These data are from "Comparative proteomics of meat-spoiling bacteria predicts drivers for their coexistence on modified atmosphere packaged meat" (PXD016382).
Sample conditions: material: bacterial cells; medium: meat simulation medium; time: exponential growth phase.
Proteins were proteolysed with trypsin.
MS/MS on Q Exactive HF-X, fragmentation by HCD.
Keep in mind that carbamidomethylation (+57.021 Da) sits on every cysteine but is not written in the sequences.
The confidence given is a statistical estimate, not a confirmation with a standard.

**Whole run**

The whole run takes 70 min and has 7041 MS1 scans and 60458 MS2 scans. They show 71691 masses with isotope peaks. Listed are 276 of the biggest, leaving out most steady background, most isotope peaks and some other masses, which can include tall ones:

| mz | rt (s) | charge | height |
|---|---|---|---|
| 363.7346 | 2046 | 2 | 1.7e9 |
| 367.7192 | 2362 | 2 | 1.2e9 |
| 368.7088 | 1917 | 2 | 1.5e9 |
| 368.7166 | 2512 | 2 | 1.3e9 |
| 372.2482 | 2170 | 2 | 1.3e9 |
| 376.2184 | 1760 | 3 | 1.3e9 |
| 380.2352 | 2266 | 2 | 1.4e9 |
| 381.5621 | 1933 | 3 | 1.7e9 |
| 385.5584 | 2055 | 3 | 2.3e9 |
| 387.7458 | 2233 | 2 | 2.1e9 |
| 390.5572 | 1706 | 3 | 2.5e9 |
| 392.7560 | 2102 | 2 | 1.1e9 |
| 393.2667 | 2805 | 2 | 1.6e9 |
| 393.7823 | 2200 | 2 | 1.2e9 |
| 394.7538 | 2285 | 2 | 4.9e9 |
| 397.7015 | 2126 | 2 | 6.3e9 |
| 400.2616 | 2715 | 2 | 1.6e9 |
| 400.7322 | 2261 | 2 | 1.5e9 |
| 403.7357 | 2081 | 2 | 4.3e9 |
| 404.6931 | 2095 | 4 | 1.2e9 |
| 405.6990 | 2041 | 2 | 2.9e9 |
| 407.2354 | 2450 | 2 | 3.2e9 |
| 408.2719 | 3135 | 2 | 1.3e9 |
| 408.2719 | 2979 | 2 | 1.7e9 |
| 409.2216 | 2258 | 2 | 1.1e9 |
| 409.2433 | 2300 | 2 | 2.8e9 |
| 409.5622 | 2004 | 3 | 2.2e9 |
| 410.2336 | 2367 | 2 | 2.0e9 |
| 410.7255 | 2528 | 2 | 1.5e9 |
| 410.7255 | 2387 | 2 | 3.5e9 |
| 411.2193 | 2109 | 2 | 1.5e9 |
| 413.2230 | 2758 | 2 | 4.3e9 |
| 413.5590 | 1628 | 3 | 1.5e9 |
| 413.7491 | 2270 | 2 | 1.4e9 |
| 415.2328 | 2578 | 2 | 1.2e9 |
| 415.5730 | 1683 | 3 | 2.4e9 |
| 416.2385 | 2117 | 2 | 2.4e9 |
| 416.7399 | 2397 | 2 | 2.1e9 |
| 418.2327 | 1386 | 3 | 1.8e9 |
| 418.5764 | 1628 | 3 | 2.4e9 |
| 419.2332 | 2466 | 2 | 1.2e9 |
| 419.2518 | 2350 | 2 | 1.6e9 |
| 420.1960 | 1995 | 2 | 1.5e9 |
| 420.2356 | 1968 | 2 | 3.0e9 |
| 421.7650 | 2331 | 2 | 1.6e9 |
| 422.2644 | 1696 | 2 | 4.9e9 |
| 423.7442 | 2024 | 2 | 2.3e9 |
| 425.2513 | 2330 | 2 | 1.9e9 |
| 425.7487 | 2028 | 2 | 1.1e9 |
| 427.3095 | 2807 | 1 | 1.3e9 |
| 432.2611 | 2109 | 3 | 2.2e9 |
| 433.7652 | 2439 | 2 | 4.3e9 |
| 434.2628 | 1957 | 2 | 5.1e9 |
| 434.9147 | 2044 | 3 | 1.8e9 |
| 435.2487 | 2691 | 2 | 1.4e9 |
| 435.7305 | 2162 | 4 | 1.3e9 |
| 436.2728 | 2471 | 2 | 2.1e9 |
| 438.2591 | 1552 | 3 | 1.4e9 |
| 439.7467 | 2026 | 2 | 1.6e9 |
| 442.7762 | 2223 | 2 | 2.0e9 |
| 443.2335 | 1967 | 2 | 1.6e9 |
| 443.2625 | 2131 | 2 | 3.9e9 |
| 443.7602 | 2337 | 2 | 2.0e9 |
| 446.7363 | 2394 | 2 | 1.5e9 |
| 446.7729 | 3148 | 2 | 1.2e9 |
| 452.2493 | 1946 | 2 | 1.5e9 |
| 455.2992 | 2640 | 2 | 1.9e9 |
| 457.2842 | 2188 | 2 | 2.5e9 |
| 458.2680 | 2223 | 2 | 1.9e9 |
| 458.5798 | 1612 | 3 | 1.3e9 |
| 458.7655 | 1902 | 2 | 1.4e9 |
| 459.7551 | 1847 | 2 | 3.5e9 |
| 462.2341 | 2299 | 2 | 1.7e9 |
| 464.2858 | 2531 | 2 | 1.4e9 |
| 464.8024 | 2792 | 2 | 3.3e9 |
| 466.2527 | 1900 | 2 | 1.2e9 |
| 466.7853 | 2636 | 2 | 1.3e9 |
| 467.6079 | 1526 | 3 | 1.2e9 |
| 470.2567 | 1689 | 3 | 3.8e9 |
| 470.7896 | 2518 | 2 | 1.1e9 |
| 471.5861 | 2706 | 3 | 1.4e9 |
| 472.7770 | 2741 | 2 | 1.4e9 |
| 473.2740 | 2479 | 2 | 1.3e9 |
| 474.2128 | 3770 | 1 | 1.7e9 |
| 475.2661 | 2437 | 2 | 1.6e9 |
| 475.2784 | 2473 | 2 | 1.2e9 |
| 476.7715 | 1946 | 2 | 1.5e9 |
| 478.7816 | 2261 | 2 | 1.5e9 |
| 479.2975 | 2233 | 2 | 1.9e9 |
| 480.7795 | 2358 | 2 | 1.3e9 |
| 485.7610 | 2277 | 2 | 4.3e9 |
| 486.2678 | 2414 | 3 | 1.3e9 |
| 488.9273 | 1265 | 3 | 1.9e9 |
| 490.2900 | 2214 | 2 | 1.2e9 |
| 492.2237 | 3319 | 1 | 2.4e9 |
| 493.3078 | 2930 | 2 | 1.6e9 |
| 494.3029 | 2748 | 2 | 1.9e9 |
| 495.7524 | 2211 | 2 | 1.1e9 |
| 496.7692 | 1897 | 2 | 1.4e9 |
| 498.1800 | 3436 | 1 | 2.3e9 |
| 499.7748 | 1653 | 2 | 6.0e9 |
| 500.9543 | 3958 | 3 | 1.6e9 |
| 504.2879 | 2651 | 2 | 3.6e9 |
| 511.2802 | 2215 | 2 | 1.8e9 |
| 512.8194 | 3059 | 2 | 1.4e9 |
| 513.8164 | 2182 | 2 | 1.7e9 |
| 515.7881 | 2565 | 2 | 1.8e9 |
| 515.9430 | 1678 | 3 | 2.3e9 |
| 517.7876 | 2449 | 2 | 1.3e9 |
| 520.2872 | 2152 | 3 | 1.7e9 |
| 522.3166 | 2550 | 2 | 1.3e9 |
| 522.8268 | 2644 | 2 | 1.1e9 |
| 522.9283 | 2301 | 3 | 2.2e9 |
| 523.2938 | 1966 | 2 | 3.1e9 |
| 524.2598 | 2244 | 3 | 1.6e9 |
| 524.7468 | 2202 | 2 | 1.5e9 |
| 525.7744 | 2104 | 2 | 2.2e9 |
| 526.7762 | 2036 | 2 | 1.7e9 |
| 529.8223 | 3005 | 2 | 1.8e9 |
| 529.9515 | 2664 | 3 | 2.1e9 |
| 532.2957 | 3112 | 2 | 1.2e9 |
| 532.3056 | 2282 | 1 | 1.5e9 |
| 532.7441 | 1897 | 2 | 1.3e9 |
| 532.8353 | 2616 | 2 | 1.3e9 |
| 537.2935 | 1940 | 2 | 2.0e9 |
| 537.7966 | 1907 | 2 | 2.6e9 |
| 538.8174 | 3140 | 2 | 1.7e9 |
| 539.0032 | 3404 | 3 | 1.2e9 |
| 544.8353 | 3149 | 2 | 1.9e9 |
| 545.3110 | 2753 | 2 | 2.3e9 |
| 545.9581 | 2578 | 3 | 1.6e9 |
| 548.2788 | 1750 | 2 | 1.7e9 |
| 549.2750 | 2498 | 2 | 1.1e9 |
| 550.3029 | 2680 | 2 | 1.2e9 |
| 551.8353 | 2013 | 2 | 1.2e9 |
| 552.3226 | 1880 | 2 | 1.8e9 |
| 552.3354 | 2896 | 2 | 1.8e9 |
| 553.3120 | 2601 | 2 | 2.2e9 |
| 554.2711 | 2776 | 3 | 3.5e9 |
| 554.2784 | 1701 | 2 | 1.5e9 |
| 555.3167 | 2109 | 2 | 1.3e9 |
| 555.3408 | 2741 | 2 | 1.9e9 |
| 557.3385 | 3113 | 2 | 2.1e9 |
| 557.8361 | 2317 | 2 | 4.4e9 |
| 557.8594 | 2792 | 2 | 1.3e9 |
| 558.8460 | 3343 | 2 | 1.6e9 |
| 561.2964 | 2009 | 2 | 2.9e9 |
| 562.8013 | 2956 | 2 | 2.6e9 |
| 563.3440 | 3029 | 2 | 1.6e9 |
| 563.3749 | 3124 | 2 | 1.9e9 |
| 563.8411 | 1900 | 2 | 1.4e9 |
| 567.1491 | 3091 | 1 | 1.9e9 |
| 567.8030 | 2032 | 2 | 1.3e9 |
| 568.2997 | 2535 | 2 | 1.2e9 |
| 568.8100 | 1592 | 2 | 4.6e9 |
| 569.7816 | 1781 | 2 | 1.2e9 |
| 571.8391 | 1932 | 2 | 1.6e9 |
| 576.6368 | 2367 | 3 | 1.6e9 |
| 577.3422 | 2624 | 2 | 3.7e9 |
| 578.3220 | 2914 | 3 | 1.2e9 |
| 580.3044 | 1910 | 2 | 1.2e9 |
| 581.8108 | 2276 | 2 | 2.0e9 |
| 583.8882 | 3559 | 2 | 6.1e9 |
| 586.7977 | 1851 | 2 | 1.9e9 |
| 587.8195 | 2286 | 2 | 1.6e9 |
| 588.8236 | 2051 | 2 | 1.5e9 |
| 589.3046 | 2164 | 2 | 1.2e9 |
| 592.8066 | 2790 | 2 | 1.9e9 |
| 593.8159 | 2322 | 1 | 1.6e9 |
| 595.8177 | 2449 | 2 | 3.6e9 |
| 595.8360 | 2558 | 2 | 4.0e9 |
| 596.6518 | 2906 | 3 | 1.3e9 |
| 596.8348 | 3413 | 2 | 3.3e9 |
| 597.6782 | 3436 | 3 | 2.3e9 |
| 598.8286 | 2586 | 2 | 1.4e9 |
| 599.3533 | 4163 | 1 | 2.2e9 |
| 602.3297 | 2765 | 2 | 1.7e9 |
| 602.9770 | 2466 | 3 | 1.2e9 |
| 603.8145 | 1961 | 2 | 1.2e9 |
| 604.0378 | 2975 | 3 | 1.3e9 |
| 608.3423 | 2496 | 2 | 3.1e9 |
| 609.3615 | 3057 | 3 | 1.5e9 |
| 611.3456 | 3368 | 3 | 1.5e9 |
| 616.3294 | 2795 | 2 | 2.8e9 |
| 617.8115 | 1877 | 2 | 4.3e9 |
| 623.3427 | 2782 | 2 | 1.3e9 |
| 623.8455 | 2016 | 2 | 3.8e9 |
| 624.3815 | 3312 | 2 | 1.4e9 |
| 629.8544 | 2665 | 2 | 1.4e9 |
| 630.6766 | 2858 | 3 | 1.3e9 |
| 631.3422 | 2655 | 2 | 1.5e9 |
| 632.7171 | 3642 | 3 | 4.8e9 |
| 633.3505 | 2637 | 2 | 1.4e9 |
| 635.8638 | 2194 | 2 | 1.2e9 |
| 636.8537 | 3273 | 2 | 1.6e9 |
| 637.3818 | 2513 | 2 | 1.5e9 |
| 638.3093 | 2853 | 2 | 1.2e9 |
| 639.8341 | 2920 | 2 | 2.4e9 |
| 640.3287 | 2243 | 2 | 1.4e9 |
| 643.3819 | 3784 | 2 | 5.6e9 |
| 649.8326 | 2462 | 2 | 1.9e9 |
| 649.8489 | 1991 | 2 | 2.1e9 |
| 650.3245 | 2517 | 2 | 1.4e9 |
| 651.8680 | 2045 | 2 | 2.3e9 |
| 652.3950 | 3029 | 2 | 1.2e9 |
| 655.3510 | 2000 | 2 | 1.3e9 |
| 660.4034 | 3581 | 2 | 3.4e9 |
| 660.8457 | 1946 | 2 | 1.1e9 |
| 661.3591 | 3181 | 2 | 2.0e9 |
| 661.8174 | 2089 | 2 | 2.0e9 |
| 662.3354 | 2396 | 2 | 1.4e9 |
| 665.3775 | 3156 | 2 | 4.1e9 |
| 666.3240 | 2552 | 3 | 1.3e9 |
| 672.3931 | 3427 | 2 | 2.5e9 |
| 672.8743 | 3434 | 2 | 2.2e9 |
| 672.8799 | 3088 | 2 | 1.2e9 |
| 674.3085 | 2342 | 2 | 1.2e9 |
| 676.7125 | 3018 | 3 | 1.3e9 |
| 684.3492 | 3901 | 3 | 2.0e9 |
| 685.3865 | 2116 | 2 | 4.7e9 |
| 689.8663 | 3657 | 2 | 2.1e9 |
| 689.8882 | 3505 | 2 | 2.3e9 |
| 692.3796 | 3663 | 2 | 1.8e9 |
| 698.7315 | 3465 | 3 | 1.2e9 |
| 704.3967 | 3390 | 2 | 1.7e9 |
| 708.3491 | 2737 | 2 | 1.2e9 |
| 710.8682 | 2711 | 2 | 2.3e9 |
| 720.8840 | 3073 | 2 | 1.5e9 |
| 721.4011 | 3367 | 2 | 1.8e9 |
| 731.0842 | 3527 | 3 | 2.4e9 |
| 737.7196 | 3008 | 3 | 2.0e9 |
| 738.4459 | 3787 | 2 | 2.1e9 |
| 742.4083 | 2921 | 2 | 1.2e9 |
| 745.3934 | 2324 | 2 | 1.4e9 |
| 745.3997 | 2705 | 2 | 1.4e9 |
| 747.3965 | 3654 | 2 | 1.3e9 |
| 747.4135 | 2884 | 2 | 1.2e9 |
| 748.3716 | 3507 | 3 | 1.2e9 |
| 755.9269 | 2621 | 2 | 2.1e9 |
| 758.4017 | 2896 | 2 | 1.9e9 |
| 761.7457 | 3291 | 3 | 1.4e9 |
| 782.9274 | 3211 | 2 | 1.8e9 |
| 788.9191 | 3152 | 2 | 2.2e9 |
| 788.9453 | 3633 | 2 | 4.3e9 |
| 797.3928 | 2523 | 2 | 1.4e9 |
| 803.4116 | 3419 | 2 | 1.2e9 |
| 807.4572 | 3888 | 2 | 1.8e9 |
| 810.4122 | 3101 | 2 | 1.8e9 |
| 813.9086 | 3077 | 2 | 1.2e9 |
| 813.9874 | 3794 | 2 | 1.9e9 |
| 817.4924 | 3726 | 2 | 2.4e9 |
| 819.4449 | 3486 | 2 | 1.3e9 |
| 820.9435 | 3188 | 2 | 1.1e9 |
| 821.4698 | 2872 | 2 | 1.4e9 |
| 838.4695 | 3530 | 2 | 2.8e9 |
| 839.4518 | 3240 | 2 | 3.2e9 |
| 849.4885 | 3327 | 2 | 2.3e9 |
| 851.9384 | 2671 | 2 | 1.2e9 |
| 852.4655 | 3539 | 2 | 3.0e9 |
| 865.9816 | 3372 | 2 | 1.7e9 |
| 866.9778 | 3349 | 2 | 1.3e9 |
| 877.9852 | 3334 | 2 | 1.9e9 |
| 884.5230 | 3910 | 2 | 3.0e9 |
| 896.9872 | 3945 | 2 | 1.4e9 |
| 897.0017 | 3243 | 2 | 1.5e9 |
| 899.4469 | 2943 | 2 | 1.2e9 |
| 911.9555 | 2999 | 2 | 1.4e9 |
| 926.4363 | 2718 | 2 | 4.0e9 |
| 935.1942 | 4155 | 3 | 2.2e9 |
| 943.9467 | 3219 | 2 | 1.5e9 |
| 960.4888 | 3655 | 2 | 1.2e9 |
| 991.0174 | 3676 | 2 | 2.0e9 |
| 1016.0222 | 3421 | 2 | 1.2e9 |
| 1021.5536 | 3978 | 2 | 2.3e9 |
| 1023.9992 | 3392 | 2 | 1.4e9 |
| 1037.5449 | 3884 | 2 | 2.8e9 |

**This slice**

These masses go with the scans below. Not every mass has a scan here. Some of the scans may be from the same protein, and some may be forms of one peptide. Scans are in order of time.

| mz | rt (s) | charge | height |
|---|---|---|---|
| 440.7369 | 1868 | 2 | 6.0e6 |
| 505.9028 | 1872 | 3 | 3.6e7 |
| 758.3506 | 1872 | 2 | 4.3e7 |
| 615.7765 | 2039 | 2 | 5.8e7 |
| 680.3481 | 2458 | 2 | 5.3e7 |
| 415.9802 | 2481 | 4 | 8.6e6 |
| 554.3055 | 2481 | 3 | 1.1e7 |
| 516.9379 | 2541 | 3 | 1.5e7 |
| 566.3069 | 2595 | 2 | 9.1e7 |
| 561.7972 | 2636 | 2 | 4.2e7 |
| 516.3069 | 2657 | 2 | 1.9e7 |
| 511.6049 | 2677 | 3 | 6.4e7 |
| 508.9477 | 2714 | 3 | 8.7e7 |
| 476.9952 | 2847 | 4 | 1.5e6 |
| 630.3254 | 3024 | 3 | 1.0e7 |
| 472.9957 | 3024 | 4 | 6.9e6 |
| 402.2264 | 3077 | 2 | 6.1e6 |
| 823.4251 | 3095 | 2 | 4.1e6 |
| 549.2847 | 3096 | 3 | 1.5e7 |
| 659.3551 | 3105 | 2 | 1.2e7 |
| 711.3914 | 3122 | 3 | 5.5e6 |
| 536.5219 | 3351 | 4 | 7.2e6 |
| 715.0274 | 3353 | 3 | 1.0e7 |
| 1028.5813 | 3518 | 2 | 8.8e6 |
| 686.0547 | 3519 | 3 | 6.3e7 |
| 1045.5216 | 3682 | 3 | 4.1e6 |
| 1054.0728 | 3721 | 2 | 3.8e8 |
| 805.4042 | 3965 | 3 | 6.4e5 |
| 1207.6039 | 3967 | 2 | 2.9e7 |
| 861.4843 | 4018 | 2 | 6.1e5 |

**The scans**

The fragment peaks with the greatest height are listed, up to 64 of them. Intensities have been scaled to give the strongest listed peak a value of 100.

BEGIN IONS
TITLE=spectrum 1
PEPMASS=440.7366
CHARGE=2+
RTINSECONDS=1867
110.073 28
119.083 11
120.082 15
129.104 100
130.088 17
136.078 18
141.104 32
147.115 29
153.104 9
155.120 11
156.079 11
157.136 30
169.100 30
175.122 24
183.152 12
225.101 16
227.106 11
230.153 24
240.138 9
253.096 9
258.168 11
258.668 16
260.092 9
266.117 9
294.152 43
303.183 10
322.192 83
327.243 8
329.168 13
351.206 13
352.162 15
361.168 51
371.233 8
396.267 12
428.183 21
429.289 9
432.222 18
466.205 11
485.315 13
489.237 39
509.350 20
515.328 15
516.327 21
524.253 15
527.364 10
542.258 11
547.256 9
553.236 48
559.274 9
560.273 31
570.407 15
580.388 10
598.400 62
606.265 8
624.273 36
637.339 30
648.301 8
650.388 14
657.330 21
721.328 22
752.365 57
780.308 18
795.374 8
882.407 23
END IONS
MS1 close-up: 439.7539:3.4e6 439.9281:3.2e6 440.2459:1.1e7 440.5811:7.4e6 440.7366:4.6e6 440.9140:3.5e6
Proposed sequence: KDLSDFR [0.99]
Matched peaks: [(322.19, "y2"), (752.37, "y6"), (637.34, "y5"), (175.12, "y1"), (432.22, "parent-NH3++"), (524.25, "y4"), (120.08, "imm. F"), (227.11, "b2-NH3"), (542.26, "b5-NH3"), (559.27, "b5")]
Likely interfering peptide: KVVISAPASGDM[+15.9949]K, charge 3, m/z 440.25; its peaks: y1 147.12, y2 294.15, b3 327.24, y4 466.21, b5 527.36, y5 553.24, b6 598.40, y6 624.27, y7 721.33

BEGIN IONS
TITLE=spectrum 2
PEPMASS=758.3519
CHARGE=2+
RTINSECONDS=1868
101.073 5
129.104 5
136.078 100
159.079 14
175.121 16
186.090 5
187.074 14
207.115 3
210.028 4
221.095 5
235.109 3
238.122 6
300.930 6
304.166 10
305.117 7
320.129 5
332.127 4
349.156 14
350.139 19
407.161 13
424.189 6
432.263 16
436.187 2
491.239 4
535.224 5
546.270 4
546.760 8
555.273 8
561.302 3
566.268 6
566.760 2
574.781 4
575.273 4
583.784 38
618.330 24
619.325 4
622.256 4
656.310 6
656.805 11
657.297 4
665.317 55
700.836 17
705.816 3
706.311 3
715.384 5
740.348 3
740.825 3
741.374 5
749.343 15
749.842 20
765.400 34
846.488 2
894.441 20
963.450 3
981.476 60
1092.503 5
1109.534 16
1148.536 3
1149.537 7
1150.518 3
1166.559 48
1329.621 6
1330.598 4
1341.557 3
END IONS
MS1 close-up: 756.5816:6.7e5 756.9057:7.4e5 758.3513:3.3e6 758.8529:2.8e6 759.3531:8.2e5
Proposed sequence: DAYGQSEFGEKER [0.99]
Matched peaks: [(136.08, "imm. Y"), (981.48, "y8"), (665.32, "y11++"), (1166.56, "y10"), (583.78, "y10++"), (765.40, "y6"), (618.33, "y5"), (749.84, "parent-NH3++"), (894.44, "y7"), (350.14, "b3"), (700.84, "y12++"), (1109.53, "y9"), (175.12, "y1"), (432.26, "y3"), (749.34, "parent-H2O++"), (159.08, "a2"), (187.07, "b2"), (349.16, "int(YGQ)"), (407.16, "b4"), (656.81, "y11-NH3++"), (304.17, "y2"), (555.27, "y9++"), (546.76, "y9-NH3++"), (1149.54, "y10-NH3"), (1329.62, "y11"), (656.31, "y11-H2O++"), (186.09, "int(GQ)"), (1092.50, "y9-NH3"), (535.22, "b5"), (101.07, "imm. Q"), (221.10, "int(YG)"), (575.27, "y10-NH3++"), (574.78, "y10-H2O++"), (546.27, "y9-H2O++"), (491.24, "y8++"), (622.26, "b6"), (332.13, "b3-H2O"), (561.30, "y4"), (207.12, "int(AY-CO)"), (235.11, "int(AY)"), (436.19, "int(YGQS)")]

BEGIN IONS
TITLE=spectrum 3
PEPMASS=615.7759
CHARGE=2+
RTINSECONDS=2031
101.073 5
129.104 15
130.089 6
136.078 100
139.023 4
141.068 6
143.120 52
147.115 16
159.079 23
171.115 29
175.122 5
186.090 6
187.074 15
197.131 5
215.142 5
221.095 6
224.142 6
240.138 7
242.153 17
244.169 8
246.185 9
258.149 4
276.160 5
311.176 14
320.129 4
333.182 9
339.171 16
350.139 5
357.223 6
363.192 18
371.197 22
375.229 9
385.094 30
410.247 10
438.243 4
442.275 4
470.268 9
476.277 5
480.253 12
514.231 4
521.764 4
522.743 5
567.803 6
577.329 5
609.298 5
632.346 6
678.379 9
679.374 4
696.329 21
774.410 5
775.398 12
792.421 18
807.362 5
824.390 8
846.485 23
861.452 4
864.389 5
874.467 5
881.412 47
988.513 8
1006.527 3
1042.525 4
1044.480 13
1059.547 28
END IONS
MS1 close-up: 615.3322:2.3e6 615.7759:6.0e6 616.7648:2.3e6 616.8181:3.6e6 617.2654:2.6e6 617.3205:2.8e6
Against scan 2, the neutral mass is about 285.15 Da lighter. The peaks in common include that scan's b2 and b3. Moved by the same mass: that scan's y3 to 147.12 (y1 here), y5 to 333.18 (y3 here), y6 to 480.25 (y4 here), y7 to 609.30 (y5 here), y8 to 696.33 (y6 here).
Proposed sequence: DAYGQSEFGEK [0.99]
Matched peaks: [(136.08, "imm. Y"), (881.41, "y8"), (159.08, "a2"), (696.33, "y6"), (147.12, "y1"), (129.10, "y1-H2O"), (187.07, "b2"), (1044.48, "y9"), (480.25, "y4"), (333.18, "y3"), (824.39, "y7"), (130.09, "y1-NH3"), (609.30, "y5"), (101.07, "imm. Q"), (350.14, "b3"), (522.74, "y9++"), (807.36, "y7-NH3"), (276.16, "y2"), (864.39, "y8-NH3"), (258.15, "y2-H2O"), (514.23, "y9-NH3++")]

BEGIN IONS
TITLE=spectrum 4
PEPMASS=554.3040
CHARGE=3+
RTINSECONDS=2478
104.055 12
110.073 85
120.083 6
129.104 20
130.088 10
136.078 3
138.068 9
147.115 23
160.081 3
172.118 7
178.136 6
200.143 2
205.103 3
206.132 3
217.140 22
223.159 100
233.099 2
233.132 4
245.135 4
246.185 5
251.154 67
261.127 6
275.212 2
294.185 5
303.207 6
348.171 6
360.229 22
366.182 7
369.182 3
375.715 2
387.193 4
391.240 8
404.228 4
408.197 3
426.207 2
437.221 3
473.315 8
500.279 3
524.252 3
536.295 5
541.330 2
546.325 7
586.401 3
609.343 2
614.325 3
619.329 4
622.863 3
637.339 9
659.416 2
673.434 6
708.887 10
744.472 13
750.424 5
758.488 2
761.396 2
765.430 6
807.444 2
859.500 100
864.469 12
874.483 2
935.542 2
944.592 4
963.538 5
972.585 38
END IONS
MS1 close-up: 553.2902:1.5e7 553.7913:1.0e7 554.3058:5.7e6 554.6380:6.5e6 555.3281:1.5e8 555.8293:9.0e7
Proposed sequence: MLGDYHSVVIEAAKK [0.99]
Matched peaks: [(110.07, "imm. H"), (147.12, "y1"), (217.14, "a2"), (129.10, "y1-H2O"), (104.06, "imm. M"), (130.09, "y1-NH3"), (708.89, "y13++"), (765.43, "y14++"), (245.14, "b2"), (944.59, "y9"), (136.08, "imm. Y"), (622.86, "y11++"), (541.33, "y10++"), (758.49, "y7"), (659.42, "y6"), (275.21, "y2")]

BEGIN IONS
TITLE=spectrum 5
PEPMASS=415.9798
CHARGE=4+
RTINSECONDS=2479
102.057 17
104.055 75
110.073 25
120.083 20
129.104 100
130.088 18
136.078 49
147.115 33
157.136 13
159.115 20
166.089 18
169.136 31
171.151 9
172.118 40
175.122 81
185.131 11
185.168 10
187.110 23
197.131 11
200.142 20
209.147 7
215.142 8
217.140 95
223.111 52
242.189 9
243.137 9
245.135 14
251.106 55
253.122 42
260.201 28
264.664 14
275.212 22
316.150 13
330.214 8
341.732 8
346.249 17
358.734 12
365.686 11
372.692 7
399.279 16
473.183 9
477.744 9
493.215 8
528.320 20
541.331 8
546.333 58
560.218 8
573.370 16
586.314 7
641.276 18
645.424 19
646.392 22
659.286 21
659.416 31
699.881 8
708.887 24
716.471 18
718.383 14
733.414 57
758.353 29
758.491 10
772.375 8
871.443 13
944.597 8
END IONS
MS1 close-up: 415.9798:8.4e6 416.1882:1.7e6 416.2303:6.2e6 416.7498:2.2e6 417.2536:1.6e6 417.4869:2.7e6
The same neutral mass as scan 4, at another charge and at about the same time. Recurring here: that scan's b2, y1, y2, y6, y7, y9, y10++ and y13++.
Proposed sequence: MLGDYHSVVIEAAKK [0.99]
Matched peaks: [(129.10, "y1-H2O"), (217.14, "a2"), (104.06, "imm. M"), (546.33, "y5"), (136.08, "imm. Y"), (147.12, "y1"), (659.42, "y6"), (110.07, "imm. H"), (708.89, "y13++"), (275.21, "y2"), (528.32, "y5-H2O"), (130.09, "y1-NH3"), (102.06, "imm. E"), (346.25, "y3"), (399.28, "y4-H2O"), (264.66, "y5-H2O++"), (245.14, "b2"), (758.49, "y7"), (473.18, "int(GDYH)"), (944.60, "y9"), (699.88, "y13-H2O++"), (541.33, "y10++"), (330.21, "y6++"), (209.15, "y4++")]

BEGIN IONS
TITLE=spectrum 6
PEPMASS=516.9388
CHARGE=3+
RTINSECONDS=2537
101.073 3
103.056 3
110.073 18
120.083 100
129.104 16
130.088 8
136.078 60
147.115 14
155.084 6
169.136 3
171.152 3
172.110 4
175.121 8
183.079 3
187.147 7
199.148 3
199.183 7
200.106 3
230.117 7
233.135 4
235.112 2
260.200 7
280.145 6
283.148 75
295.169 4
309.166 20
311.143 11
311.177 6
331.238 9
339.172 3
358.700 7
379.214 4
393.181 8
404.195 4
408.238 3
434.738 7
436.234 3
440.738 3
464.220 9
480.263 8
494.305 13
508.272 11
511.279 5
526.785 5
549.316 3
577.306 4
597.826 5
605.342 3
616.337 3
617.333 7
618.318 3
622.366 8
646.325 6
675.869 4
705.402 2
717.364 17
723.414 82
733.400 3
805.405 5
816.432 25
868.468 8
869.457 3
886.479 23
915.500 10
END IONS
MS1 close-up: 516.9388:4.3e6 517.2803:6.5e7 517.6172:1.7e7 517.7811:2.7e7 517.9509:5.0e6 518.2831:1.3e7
Proposed sequence: M[+15.9949]LGDYHSVVIEAAK [0.50]
Matched peaks: [(136.08, "imm. Y"), (110.07, "imm. H"), (147.12, "y1"), (130.09, "y1-NH3"), (233.14, "a2")]

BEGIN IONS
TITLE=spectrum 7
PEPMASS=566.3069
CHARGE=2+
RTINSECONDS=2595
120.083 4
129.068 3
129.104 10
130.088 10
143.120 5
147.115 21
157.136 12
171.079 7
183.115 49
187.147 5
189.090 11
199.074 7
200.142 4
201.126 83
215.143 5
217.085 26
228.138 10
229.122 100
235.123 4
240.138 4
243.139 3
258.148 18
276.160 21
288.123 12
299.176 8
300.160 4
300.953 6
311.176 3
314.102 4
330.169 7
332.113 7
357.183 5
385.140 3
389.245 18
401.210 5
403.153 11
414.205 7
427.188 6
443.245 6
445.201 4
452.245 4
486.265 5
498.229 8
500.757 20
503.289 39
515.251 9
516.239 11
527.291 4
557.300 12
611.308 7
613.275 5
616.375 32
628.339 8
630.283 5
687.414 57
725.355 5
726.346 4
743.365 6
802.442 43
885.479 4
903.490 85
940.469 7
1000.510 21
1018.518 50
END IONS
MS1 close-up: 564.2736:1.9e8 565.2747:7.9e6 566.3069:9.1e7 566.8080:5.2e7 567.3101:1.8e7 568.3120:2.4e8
Proposed sequence: LDTDALNIEK [0.99]
Matched peaks: [(229.12, "b2"), (903.49, "y8"), (201.13, "a2"), (687.41, "y6"), (1018.52, "y9"), (802.44, "y7"), (503.29, "y4"), (616.38, "y5"), (217.09, "int(DT)"), (276.16, "y2"), (1000.51, "y9-H2O"), (147.12, "y1"), (500.76, "y9-H2O++"), (258.15, "y2-H2O"), (389.25, "y3"), (288.12, "int(TDA)"), (557.30, "parent-H2O++"), (516.24, "b5"), (403.15, "int(DTDA)"), (189.09, "int(DT-CO)"), (228.14, "int(LN)"), (130.09, "y1-NH3"), (129.10, "y1-H2O"), (498.23, "b5-H2O"), (299.18, "int(ALN)"), (414.21, "int(DALN)"), (330.17, "b3"), (199.07, "int(DT-H2O)"), (332.11, "int(DTD)"), (611.31, "b6-H2O"), (427.19, "b4-H2O"), (743.37, "b7"), (443.25, "y8-H2O++"), (725.36, "b7-H2O"), (486.27, "y4-NH3"), (215.14, "int(IE-CO)"), (357.18, "int(NIE)"), (401.21, "int(TDAL)"), (300.16, "int(DAL)"), (200.14, "int(LN-CO)"), (445.20, "b4"), (314.10, "int(DTD-H2O)"), (885.48, "y8-H2O"), (452.25, "y8++"), (726.35, "b7-NH3"), (243.14, "int(IE)")]

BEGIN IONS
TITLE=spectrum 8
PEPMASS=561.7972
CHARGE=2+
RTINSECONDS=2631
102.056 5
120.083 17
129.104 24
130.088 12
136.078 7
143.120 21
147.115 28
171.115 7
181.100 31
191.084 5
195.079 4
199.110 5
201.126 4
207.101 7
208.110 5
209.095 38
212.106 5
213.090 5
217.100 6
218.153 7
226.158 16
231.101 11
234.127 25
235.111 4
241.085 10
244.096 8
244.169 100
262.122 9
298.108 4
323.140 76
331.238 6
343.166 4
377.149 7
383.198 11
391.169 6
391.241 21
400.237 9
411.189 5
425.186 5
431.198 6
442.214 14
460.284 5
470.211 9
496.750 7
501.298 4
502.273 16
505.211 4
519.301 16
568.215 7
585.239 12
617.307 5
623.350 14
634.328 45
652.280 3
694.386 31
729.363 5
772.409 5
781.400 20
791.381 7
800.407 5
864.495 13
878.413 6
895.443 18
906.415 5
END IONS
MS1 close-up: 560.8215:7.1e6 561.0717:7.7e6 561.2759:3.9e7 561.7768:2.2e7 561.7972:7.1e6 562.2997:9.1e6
Proposed sequence: EEGLAYELAK [0.99]
Matched peaks: [(694.39, "y6"), (147.12, "y1"), (129.10, "y1-H2O"), (623.35, "y5"), (864.50, "y8"), (130.09, "y1-NH3"), (231.10, "a2"), (241.09, "b2-H2O"), (218.15, "y2"), (136.08, "imm. Y"), (331.24, "y3"), (460.28, "y4"), (102.06, "a1"), (411.19, "b4-H2O"), (201.13, "y2-NH3"), (298.11, "b3-H2O")]

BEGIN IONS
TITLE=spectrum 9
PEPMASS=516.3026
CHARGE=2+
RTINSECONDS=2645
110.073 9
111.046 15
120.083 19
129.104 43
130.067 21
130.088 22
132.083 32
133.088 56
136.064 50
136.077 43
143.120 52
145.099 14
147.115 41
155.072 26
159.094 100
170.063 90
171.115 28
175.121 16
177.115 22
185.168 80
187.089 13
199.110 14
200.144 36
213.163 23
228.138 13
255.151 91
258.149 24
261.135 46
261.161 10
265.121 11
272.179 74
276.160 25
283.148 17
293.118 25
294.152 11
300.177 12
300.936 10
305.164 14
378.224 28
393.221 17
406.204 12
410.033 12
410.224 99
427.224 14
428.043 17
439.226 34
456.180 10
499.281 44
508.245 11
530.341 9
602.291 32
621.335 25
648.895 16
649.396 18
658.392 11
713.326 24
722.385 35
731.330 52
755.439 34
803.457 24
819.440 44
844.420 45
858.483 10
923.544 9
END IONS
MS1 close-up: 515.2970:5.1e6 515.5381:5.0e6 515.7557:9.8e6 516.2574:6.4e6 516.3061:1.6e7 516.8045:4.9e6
Proposed sequence: VLPTLDVM[+15.9949]K [0.99]
Matched peaks: [(410.22, "y7++"), (185.17, "a2"), (819.44, "y7"), (129.10, "y1-H2O"), (147.12, "y1"), (722.39, "y6"), (755.44, "y7-CH4SO"), (378.22, "y7-CH4SO++"), (621.34, "y5"), (213.16, "b2"), (130.09, "y1-NH3"), (393.22, "y3"), (427.22, "int(PTLD)"), (294.15, "y2")]

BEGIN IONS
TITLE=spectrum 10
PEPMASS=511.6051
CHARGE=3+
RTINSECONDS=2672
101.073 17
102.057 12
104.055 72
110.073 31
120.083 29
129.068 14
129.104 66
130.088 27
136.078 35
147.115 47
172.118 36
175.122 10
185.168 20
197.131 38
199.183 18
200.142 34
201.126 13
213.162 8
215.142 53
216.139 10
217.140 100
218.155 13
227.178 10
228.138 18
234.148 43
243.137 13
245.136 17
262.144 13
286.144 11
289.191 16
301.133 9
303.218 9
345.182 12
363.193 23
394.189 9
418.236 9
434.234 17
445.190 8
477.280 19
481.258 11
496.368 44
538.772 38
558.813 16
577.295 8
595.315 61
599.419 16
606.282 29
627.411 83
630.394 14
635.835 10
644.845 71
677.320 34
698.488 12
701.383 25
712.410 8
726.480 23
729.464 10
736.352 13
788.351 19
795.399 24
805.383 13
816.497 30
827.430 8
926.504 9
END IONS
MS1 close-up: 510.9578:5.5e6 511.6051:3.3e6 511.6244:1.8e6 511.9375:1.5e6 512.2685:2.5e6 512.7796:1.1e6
Relative to scan 5, this peptide measures about 128.10 Da lighter. Recurring here: that scan's b2 and y1. Shifted by that mass, divided by the ion's charge: that scan's y3 to 218.16 (y2 here), y5 to 418.24 (y4 here), y7 to 630.39 (y6 here), y9 to 816.50 (y8 here), y10++ to 477.28 (y9++ here).
Proposed sequence: MLGDYHSVVIEAAK [0.99]
Matched peaks: [(217.14, "a2"), (104.06, "imm. M"), (644.85, "y12++"), (129.10, "y1-H2O"), (147.12, "y1"), (136.08, "imm. Y"), (200.14, "y2-H2O"), (110.07, "imm. H"), (816.50, "y8"), (130.09, "y1-NH3"), (701.38, "y13++"), (477.28, "y9++"), (245.14, "b2"), (558.81, "y10++"), (289.19, "y3"), (630.39, "y6"), (218.16, "y2"), (201.13, "y2-NH3"), (102.06, "imm. E"), (286.14, "int(LGD)"), (729.46, "y7"), (635.84, "y12-H2O++"), (418.24, "y4")]
Likely interfering peptide: RILLMVQAGDATDK, charge 3, m/z 510.96; its peaks: y2 262.14, y3 363.19, y4 434.23, b4 496.37, y6 606.28, b5 627.41, y7 677.32, b6 726.48, y8 805.38

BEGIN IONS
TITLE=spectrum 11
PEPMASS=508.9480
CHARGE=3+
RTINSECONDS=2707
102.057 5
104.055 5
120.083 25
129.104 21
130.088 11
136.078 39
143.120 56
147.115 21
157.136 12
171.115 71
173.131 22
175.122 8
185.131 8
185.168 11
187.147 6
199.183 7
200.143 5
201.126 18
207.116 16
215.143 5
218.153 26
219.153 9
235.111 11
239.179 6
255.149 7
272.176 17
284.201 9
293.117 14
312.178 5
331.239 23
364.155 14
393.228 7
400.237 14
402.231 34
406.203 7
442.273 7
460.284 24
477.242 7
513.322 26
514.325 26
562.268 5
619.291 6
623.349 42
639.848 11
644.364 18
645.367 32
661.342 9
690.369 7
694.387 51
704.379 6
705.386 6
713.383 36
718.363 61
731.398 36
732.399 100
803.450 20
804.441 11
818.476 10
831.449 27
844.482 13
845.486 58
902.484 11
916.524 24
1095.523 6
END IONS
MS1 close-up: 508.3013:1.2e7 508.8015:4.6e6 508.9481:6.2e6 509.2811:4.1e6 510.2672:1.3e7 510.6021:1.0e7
Compared with scan 8, this peptide measures about 402.24 Da heavier. The peaks in common include that scan's y1, y2, y3, y4, y5 and y6.
Proposed sequence: VFREEGLAYELAK [0.99]
Matched peaks: [(718.36, "b6"), (694.39, "y6"), (623.35, "y5"), (136.08, "imm. Y"), (713.38, "y12++"), (831.45, "b7"), (218.15, "y2"), (120.08, "imm. F"), (460.28, "y4"), (331.24, "y3"), (129.10, "y1-H2O"), (147.12, "y1"), (803.45, "a7"), (201.13, "y2-NH3"), (364.16, "int(AYE)"), (902.48, "b8"), (639.85, "y11++"), (130.09, "y1-NH3"), (219.15, "a2"), (661.34, "b5"), (442.27, "y4-H2O"), (406.20, "int(YEL)"), (477.24, "int(LAYE)"), (690.37, "a6"), (704.38, "y12-H2O++"), (102.06, "imm. E"), (562.27, "int(FREE)"), (200.14, "y2-H2O"), (312.18, "y5++")]

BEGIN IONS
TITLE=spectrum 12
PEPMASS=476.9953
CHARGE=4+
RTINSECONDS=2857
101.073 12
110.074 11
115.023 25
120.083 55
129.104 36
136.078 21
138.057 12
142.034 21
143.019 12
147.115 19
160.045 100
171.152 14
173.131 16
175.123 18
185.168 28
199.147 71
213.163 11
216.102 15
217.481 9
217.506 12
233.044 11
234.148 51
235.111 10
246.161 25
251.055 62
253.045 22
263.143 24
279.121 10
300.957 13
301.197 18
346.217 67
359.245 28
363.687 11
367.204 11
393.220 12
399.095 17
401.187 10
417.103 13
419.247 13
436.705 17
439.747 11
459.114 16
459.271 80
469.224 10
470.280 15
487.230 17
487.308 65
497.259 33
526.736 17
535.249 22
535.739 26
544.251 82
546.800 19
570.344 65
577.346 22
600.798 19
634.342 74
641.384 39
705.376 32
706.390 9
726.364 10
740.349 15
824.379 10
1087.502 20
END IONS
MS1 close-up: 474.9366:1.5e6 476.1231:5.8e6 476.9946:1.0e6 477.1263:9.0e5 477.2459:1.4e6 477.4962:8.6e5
Proposed sequence: DKTHGDFATNIAM[+15.9949]QLAR [0.99]
Matched peaks: [(544.25, "b10++"), (634.34, "y5"), (570.34, "y5-CH4SO"), (487.31, "y4"), (120.08, "imm. F"), (641.38, "y6-CH4SO"), (705.38, "y6"), (359.25, "y3"), (535.74, "b10-NH3++"), (246.16, "y2"), (535.25, "b10-H2O++"), (1087.50, "b10"), (600.80, "b11++"), (175.12, "y1"), (487.23, "b9++"), (436.71, "b8++"), (470.28, "y4-NH3"), (101.07, "imm. Q"), (110.07, "imm. H"), (401.19, "b7++")]

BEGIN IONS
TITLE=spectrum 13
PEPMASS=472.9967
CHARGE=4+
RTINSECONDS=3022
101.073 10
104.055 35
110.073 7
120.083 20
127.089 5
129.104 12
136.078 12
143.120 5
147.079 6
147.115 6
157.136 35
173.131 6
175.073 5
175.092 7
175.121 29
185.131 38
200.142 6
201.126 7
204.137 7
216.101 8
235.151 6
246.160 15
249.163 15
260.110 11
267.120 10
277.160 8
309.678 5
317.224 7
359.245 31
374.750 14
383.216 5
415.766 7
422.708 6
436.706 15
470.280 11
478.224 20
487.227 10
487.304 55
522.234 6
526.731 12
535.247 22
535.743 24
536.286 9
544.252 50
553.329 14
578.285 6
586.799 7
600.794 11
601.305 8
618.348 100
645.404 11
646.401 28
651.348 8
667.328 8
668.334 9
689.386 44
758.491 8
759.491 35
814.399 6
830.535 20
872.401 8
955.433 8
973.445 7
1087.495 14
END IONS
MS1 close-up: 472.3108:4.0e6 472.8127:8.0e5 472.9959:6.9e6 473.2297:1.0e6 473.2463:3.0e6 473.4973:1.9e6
Relative to scan 12, this peptide measures about 15.99 Da lighter. The peaks in common include that scan's b9++, b10, b10++, b11++, y1, y2, y3 and y4. Moved by the same mass: that scan's y5 to 618.35, y6 to 689.39.
Proposed sequence: DKTHGDFATNIAMQLAR [0.99]
Matched peaks: [(618.35, "y5"), (487.30, "y4"), (544.25, "b10++"), (689.39, "y6"), (185.13, "int(IA)"), (157.14, "int(IA-CO)"), (104.06, "imm. M"), (359.25, "y3"), (175.12, "y1"), (535.74, "b10-NH3++"), (535.25, "b10-H2O++"), (120.08, "imm. F"), (478.22, "b9-H2O++"), (246.16, "y2"), (436.71, "b8++"), (1087.50, "b10"), (470.28, "y4-NH3"), (600.79, "b11++"), (260.11, "int(MQ)"), (487.23, "b9++"), (101.07, "imm. Q"), (536.29, "y10-NH3++"), (216.10, "int(TN)"), (872.40, "b8"), (955.43, "b9-H2O"), (110.07, "imm. H"), (973.45, "b9"), (522.23, "b5-NH3"), (309.68, "y5++")]

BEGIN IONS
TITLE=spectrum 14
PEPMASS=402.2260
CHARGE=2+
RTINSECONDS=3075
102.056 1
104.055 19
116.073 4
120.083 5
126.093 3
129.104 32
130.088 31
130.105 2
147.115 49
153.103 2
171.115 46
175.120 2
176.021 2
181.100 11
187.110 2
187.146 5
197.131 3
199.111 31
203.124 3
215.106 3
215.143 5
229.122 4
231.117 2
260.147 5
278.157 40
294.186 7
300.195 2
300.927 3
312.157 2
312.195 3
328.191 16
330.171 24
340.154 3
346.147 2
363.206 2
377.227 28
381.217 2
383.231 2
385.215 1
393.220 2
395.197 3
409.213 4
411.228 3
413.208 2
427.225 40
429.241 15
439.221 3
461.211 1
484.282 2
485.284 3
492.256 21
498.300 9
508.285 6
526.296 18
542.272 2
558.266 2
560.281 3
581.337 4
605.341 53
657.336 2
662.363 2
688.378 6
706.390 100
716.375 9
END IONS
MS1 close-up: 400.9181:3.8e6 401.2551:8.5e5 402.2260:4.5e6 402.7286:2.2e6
Proposed sequence: PTLDVMK [0.99]
Matched peaks: [(706.39, "y6"), (605.34, "y5"), (147.12, "y1"), (171.12, "a2"), (427.23, "b4"), (278.16, "y2"), (129.10, "y1-H2O"), (199.11, "b2"), (130.09, "y1-NH3"), (377.23, "y3"), (330.17, "int(TLD)"), (492.26, "y4"), (104.06, "imm. M"), (526.30, "b5"), (328.19, "int(LDV)"), (429.24, "int(TLDV)"), (181.10, "b2-H2O"), (498.30, "a5"), (294.19, "b3-H2O"), (508.29, "b5-H2O"), (688.38, "y6-H2O"), (215.14, "int(TL)"), (260.15, "y2-H2O"), (187.15, "int(TL-CO)"), (229.12, "int(LD)"), (409.21, "b4-H2O"), (215.11, "int(DV)"), (312.20, "b3"), (203.12, "int(VM-CO)"), (197.13, "int(TL-H2O)"), (187.11, "int(DV-CO)"), (231.12, "int(VM)"), (393.22, "parent-H2O++"), (346.15, "int(DVM)"), (657.34, "b6")]

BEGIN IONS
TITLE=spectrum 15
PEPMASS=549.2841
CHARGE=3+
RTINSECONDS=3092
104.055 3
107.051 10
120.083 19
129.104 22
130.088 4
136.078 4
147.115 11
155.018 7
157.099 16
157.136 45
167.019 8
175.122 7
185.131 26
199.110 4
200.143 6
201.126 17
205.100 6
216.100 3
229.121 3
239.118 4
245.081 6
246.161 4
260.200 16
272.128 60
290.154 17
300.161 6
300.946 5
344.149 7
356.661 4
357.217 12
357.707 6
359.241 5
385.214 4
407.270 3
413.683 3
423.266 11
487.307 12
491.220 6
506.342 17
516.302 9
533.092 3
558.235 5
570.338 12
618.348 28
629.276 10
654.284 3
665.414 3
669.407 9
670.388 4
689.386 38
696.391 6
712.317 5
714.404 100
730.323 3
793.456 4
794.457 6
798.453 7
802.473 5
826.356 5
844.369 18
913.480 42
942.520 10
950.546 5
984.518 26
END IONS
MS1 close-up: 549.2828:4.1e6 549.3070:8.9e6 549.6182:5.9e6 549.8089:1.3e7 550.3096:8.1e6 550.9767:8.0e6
Relative to scan 13, this peptide measures about 243.13 Da lighter. Shared peaks include that scan's y1, y2, y3, y4, y5 and y6. Moved by the same mass: scan 13's b8 to 629.28 (b6 here), b9 to 730.32 (b7 here), b10 to 844.37 (b8 here).
Proposed sequence: THGDFATNIAMQLAR [0.99]
Matched peaks: [(689.39, "y6"), (618.35, "y5"), (120.08, "imm. F"), (844.37, "b8"), (487.31, "y4"), (629.28, "b6"), (175.12, "y1"), (359.24, "y3"), (712.32, "b7-H2O"), (826.36, "b8-H2O"), (558.24, "b5"), (802.47, "y7"), (239.12, "b2"), (246.16, "y2"), (356.66, "b7-H2O++"), (104.06, "imm. M"), (730.32, "b7"), (413.68, "b8-H2O++")]
Likely interfering peptide: GVDIPTPFPR, charge 2, m/z 549.81; its peaks: b2 157.10, b3 272.13, b4 385.21, y4 516.30, y6 714.40, y8 942.52

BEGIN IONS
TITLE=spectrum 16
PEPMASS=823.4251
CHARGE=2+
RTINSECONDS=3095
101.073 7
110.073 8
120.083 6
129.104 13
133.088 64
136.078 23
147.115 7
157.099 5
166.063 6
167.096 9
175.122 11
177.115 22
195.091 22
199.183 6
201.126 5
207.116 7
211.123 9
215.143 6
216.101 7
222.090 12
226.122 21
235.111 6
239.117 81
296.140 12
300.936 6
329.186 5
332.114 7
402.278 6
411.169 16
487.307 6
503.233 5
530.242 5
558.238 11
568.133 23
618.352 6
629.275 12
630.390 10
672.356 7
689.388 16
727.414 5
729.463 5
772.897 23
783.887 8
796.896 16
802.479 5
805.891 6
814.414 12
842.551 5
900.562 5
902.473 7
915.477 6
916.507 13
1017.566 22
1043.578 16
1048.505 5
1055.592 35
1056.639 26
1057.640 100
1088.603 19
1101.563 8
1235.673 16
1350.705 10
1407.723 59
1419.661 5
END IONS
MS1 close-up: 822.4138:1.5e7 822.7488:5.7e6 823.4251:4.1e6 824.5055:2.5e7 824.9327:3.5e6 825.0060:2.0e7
The same neutral mass as scan 15, in a different charge state and at about the same time. Recurring here: that scan's b2, b5, b6, y1, y4, y5, y6 and y7.
Proposed sequence: THGDFATNIAMQLAR [0.99]
Matched peaks: [(239.12, "b2"), (1407.72, "y13"), (772.90, "y14++"), (1017.57, "y9"), (1088.60, "y10"), (411.17, "b4"), (689.39, "y6"), (1235.67, "y11"), (629.28, "b6"), (296.14, "b3"), (814.41, "parent-H2O++"), (175.12, "y1"), (558.24, "b5"), (1350.71, "y12"), (211.12, "a2"), (110.07, "imm. H"), (101.07, "imm. Q"), (672.36, "y6-NH3"), (120.08, "imm. F"), (618.35, "y5"), (487.31, "y4"), (530.24, "a5"), (802.48, "y7"), (329.19, "int(TNI)")]

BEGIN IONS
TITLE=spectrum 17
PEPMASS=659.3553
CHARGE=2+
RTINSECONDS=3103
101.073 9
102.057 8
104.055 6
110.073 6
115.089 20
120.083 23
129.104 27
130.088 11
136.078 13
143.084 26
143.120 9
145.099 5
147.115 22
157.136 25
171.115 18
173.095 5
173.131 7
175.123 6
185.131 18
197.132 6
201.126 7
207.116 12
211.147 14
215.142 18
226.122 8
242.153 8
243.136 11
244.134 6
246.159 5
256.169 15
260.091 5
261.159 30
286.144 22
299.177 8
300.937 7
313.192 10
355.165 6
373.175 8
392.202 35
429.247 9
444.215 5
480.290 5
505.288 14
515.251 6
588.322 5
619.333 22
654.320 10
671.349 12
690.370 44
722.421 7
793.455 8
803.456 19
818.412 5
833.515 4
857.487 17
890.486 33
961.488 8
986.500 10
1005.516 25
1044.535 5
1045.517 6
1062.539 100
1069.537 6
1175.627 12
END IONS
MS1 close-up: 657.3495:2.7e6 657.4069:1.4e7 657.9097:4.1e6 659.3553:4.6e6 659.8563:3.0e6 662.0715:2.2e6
Proposed sequence: AAIGDSLANIMNK [0.99]
Matched peaks: [(1062.54, "y10"), (690.37, "y6"), (392.20, "y3"), (890.49, "y8"), (261.16, "y2"), (129.10, "y1-H2O"), (143.08, "b2"), (157.14, "int(AI-CO)"), (1005.52, "y9"), (147.12, "y1"), (619.33, "y5"), (286.14, "int(IGD)"), (115.09, "a2"), (803.46, "y7"), (185.13, "int(AI)"), (171.12, "int(IG)"), (256.17, "b3"), (505.29, "y4"), (1175.63, "y11"), (130.09, "y1-NH3"), (313.19, "b4"), (143.12, "int(IG-CO)"), (242.15, "int(AIG)"), (373.18, "int(IGDS)"), (299.18, "int(LAN)"), (201.13, "int(SL)"), (173.13, "int(SL-CO)"), (515.25, "b6"), (1045.52, "y10-NH3"), (244.13, "y2-NH3"), (104.06, "imm. M"), (588.32, "y11++"), (260.09, "int(GDS)"), (1044.54, "y10-H2O")]

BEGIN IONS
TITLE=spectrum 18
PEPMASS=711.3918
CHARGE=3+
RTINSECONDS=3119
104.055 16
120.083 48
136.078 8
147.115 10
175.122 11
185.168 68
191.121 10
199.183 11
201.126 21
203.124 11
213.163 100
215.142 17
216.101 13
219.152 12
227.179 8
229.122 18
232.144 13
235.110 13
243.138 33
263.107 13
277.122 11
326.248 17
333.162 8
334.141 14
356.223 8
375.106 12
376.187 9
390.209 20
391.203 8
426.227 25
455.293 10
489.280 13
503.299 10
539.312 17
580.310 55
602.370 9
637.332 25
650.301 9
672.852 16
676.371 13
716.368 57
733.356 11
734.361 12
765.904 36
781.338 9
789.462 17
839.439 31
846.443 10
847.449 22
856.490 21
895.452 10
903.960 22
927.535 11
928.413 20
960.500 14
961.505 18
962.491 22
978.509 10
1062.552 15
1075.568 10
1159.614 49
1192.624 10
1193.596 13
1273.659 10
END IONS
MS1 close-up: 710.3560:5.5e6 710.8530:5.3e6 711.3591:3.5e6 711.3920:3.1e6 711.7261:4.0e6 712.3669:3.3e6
Proposed sequence: VLIEFVSANPTGDLHLGHGR [0.99]
Matched peaks: [(213.16, "b2"), (185.17, "a2"), (716.37, "y14++"), (580.31, "y11++"), (1159.61, "y11"), (120.08, "imm. F"), (765.90, "y15++"), (243.14, "int(IE)"), (839.44, "y16++"), (426.23, "y4"), (637.33, "y12++"), (903.96, "y17++"), (201.13, "int(DL-CO)"), (390.21, "int(IEF)"), (961.51, "y9"), (229.12, "int(DL)"), (326.25, "b3"), (215.14, "int(IE-CO)"), (539.31, "y5"), (789.46, "y7"), (672.85, "y13++"), (1062.55, "y10"), (960.50, "y18++"), (676.37, "y6"), (232.14, "y2"), (489.28, "int(IEFV)"), (277.12, "int(EF)"), (175.12, "y1"), (199.18, "int(LI-CO)"), (1273.66, "y12"), (455.29, "b4"), (895.45, "y17-NH3++"), (602.37, "b5"), (227.18, "int(LI)"), (356.22, "int(LIE)")]

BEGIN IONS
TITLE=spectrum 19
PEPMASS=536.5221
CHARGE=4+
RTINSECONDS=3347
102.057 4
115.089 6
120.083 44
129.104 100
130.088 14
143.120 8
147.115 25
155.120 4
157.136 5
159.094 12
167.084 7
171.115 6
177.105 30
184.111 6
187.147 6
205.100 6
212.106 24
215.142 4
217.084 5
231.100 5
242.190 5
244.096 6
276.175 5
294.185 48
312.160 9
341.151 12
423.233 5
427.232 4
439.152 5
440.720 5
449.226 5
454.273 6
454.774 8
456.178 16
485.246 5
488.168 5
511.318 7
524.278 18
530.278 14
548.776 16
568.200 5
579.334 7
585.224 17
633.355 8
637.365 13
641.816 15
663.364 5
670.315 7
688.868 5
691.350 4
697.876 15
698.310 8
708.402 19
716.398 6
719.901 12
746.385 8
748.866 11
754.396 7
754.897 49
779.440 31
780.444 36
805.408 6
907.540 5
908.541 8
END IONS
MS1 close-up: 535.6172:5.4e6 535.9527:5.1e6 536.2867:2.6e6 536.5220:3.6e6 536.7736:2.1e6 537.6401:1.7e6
Proposed sequence: GFDTLIDVWGADHHGYIAR [0.99]
Matched peaks: [(120.08, "imm. F"), (177.11, "a2"), (548.78, "y10++"), (641.82, "y11++"), (159.09, "imm. W"), (748.87, "y13++"), (579.33, "y5"), (805.41, "y14++"), (205.10, "b2"), (716.40, "y6"), (691.35, "y12++"), (427.23, "y7++")]

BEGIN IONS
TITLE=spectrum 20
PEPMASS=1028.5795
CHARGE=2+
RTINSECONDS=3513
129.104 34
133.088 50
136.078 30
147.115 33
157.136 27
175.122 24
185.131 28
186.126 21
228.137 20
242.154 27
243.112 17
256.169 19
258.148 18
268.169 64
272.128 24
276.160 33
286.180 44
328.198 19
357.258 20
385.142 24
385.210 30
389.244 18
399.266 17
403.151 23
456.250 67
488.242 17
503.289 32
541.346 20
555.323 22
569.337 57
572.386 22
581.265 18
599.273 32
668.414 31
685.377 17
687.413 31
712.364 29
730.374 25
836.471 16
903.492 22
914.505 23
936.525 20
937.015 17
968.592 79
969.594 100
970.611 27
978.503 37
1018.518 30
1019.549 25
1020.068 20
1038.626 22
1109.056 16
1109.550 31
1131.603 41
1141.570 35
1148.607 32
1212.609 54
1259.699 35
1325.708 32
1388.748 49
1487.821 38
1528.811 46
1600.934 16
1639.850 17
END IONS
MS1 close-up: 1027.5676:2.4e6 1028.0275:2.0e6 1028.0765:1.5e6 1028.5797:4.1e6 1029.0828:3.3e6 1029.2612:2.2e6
Against scan 7, this peptide measures about 924.55 Da heavier. The peaks in common include scan 7's y1, y2, y3, y4, y6, y8 and y9.
Proposed sequence: AIAEALVEKLDTDALNIEK [0.99]
Matched peaks: [(456.25, "b5"), (569.34, "b6"), (1388.75, "y12"), (1131.60, "y10"), (1487.82, "y13"), (1259.70, "y11"), (129.10, "y1-H2O"), (147.12, "y1"), (276.16, "y2"), (503.29, "y4"), (687.41, "y6"), (1018.52, "y9"), (385.21, "b4"), (185.13, "b2"), (157.14, "a2"), (272.13, "int(AEA)"), (903.49, "y8"), (1038.63, "b10"), (1020.07, "parent-NH3++"), (256.17, "b3"), (258.15, "y2-H2O"), (389.24, "y3"), (685.38, "b13++"), (836.47, "y15++")]
Likely interfering peptide: EGTDITLIAYGAM[+15.9949]VQESLK, charge 2, m/z 1028.03; its peaks: b4 403.15, b7 730.37, y9 978.50, y10 1141.57, y11 1212.61

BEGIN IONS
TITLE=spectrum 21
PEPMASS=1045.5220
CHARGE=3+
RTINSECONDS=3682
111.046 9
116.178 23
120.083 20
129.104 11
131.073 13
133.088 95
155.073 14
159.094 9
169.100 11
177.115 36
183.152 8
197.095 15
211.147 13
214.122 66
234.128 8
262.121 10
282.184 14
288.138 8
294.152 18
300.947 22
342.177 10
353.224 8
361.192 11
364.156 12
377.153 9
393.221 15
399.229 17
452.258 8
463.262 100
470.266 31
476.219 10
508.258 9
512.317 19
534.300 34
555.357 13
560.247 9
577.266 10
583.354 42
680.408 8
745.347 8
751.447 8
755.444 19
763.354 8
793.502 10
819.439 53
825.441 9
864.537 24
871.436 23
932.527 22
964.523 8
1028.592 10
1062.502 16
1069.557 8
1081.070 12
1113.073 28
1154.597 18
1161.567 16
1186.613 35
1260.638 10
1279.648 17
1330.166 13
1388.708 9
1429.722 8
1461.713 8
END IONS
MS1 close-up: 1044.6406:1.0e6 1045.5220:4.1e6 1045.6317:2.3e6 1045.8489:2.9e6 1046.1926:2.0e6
Relative to scan 9, the neutral mass is about 2102.95 Da heavier. Recurring here: that scan's y2, y3 and y7.
Proposed sequence: VNFDTWFSEQTLYDDNKVLPTLDVM[+15.9949]K [0.90]
Matched peaks: [(214.12, "b2"), (819.44, "y7"), (1186.61, "y20++"), (1113.07, "y19++"), (932.53, "y8"), (120.08, "imm. F"), (755.44, "y7-CH4SO"), (294.15, "y2"), (1154.60, "y20-CH4SO++"), (1279.65, "y21++"), (393.22, "y3"), (197.10, "b2-NH3"), (1330.17, "y22++"), (1081.07, "y19-CH4SO++"), (364.16, "int(FDT)"), (361.19, "b3"), (129.10, "y1-H2O"), (577.27, "b5"), (476.22, "b4"), (377.15, "int(NFD)"), (560.25, "b5-NH3"), (508.26, "y4"), (159.09, "imm. W"), (763.35, "b6"), (1069.56, "y18++"), (745.35, "b6-H2O")]

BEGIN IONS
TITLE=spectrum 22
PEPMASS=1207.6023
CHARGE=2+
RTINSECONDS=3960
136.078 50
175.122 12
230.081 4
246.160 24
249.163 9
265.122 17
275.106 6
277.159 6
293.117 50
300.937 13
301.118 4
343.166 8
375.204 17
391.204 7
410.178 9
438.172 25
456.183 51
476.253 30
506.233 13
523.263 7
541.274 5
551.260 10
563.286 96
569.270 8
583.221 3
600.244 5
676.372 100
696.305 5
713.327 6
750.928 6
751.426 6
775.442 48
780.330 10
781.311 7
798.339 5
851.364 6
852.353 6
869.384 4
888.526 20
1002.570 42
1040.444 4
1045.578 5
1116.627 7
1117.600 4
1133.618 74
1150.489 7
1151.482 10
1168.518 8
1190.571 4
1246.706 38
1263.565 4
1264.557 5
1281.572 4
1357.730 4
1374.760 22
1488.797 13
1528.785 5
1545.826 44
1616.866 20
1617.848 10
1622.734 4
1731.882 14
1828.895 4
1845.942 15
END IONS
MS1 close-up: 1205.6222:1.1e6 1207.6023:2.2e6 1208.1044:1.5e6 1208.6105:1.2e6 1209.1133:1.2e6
Proposed sequence: EYYINDAGNQIMNLVLSTEAR [0.99]
Matched peaks: [(676.37, "y6"), (563.29, "y5"), (1133.62, "y10"), (456.18, "b3"), (136.08, "imm. Y"), (293.12, "b2"), (775.44, "y7"), (1545.83, "y14"), (1002.57, "y9"), (1246.71, "y11"), (476.25, "y4"), (438.17, "b3-H2O"), (246.16, "y2"), (1374.76, "y12"), (1616.87, "y15"), (888.53, "y8"), (375.20, "y3"), (265.12, "a2"), (1845.94, "y17"), (1731.88, "y16"), (1488.80, "y13"), (506.23, "int(YIND)"), (175.12, "y1"), (780.33, "b6-H2O"), (1151.48, "b10-NH3"), (551.26, "b4-H2O"), (249.16, "int(YI-CO)"), (343.17, "int(IND)"), (569.27, "b4"), (1168.52, "b10"), (1150.49, "b10-H2O"), (781.31, "b6-NH3"), (391.20, "int(YIN)"), (277.16, "int(YI)"), (275.11, "b2-H2O"), (852.35, "b7-NH3"), (851.36, "b7-H2O"), (1528.79, "y14-NH3"), (541.27, "a4"), (798.34, "b6"), (1264.56, "b11-NH3"), (869.38, "b7"), (230.08, "int(ND)"), (1828.90, "y17-NH3"), (1357.73, "y12-NH3"), (301.12, "int(NDA)"), (1040.44, "b9"), (1622.73, "b14-NH3")]

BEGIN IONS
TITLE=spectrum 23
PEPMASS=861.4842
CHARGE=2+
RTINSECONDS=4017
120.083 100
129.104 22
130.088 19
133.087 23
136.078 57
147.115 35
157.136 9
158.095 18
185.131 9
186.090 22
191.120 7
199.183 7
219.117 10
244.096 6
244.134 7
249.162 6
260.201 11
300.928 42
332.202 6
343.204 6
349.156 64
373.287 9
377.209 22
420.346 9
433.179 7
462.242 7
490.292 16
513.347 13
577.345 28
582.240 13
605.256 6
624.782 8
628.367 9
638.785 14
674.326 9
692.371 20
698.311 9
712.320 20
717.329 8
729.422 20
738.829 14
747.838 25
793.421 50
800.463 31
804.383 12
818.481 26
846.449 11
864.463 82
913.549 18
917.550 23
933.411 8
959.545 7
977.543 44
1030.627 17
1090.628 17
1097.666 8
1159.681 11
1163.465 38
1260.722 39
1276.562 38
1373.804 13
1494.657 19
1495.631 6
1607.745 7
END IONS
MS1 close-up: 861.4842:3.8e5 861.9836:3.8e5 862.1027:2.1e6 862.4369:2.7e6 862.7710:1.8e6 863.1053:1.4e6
Proposed sequence: NAYLTELVSQIITEK [0.99]
Matched peaks: [(349.16, "b3"), (136.08, "imm. Y"), (1260.72, "y11"), (147.12, "y1"), (800.46, "y7-H2O"), (917.55, "y8"), (129.10, "y1-H2O"), (186.09, "b2"), (377.21, "y3"), (130.09, "y1-NH3"), (158.10, "a2"), (1030.63, "y9"), (490.29, "y4"), (1373.80, "y12"), (1159.68, "y10"), (674.33, "b6-H2O"), (462.24, "b4")]

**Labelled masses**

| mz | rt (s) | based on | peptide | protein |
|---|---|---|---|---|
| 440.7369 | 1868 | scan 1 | KDLSDFR | argS |
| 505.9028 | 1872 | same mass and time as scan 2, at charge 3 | DAYGQSEFGEKER | argS |
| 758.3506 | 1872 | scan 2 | DAYGQSEFGEKER | argS |
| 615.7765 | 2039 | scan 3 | DAYGQSEFGEK | argS |
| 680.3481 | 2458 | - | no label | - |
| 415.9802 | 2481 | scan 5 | MLGDYHSVVIEAAKK | argS |
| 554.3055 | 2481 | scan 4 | MLGDYHSVVIEAAKK | argS |
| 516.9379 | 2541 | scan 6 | M[+15.9949]LGDYHSVVIEAAK (only a guess) | argS, if the peptide is right |
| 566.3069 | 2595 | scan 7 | LDTDALNIEK | argS |
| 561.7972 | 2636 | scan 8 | EEGLAYELAK | argS |
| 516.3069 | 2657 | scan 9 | VLPTLDVM[+15.9949]K | argS |
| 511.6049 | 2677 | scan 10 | MLGDYHSVVIEAAK | argS |
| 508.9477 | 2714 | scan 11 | VFREEGLAYELAK | argS |
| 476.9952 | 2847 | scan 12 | DKTHGDFATNIAM[+15.9949]QLAR | argS |
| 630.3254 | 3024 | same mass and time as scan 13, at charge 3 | DKTHGDFATNIAMQLAR | argS |
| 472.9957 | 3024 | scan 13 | DKTHGDFATNIAMQLAR | argS |
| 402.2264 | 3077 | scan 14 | PTLDVMK | argS |
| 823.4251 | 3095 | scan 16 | THGDFATNIAMQLAR | argS |
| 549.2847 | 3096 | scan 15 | THGDFATNIAMQLAR | argS |
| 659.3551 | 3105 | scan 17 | AAIGDSLANIMNK | argS |
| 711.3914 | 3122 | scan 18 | VLIEFVSANPTGDLHLGHGR | argS |
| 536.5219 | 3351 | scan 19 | GFDTLIDVWGADHHGYIAR | argS |
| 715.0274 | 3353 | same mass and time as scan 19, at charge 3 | GFDTLIDVWGADHHGYIAR | argS |
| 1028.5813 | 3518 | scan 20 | AIAEALVEKLDTDALNIEK | argS |
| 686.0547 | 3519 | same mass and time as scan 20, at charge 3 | AIAEALVEKLDTDALNIEK | argS |
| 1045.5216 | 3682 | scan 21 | VNFDTWFSEQTLYDDNKVLPTLDVM[+15.9949]K | argS |
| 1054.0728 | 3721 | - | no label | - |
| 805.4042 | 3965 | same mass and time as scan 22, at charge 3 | EYYINDAGNQIMNLVLSTEAR | argS |
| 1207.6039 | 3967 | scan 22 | EYYINDAGNQIMNLVLSTEAR | argS |
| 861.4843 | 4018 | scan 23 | NAYLTELVSQIITEK | argS |

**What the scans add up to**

- Scans 1, 2, 3, 4, 5, 7, 8, 9, 10, 11, 12, 13, 14, 15, 16, 17, 18, 19, 20, 21, 22 and 23: 19 peptides of Arginine--tRNA ligase (argS, A0A1D2LC11). These scans cover residues 40-56, 64-82, 97-144, 146-158, 166-186, 234-246, 249-281, 332-350 and 480-494 of its 558 residues. Scan 6 may belong here too.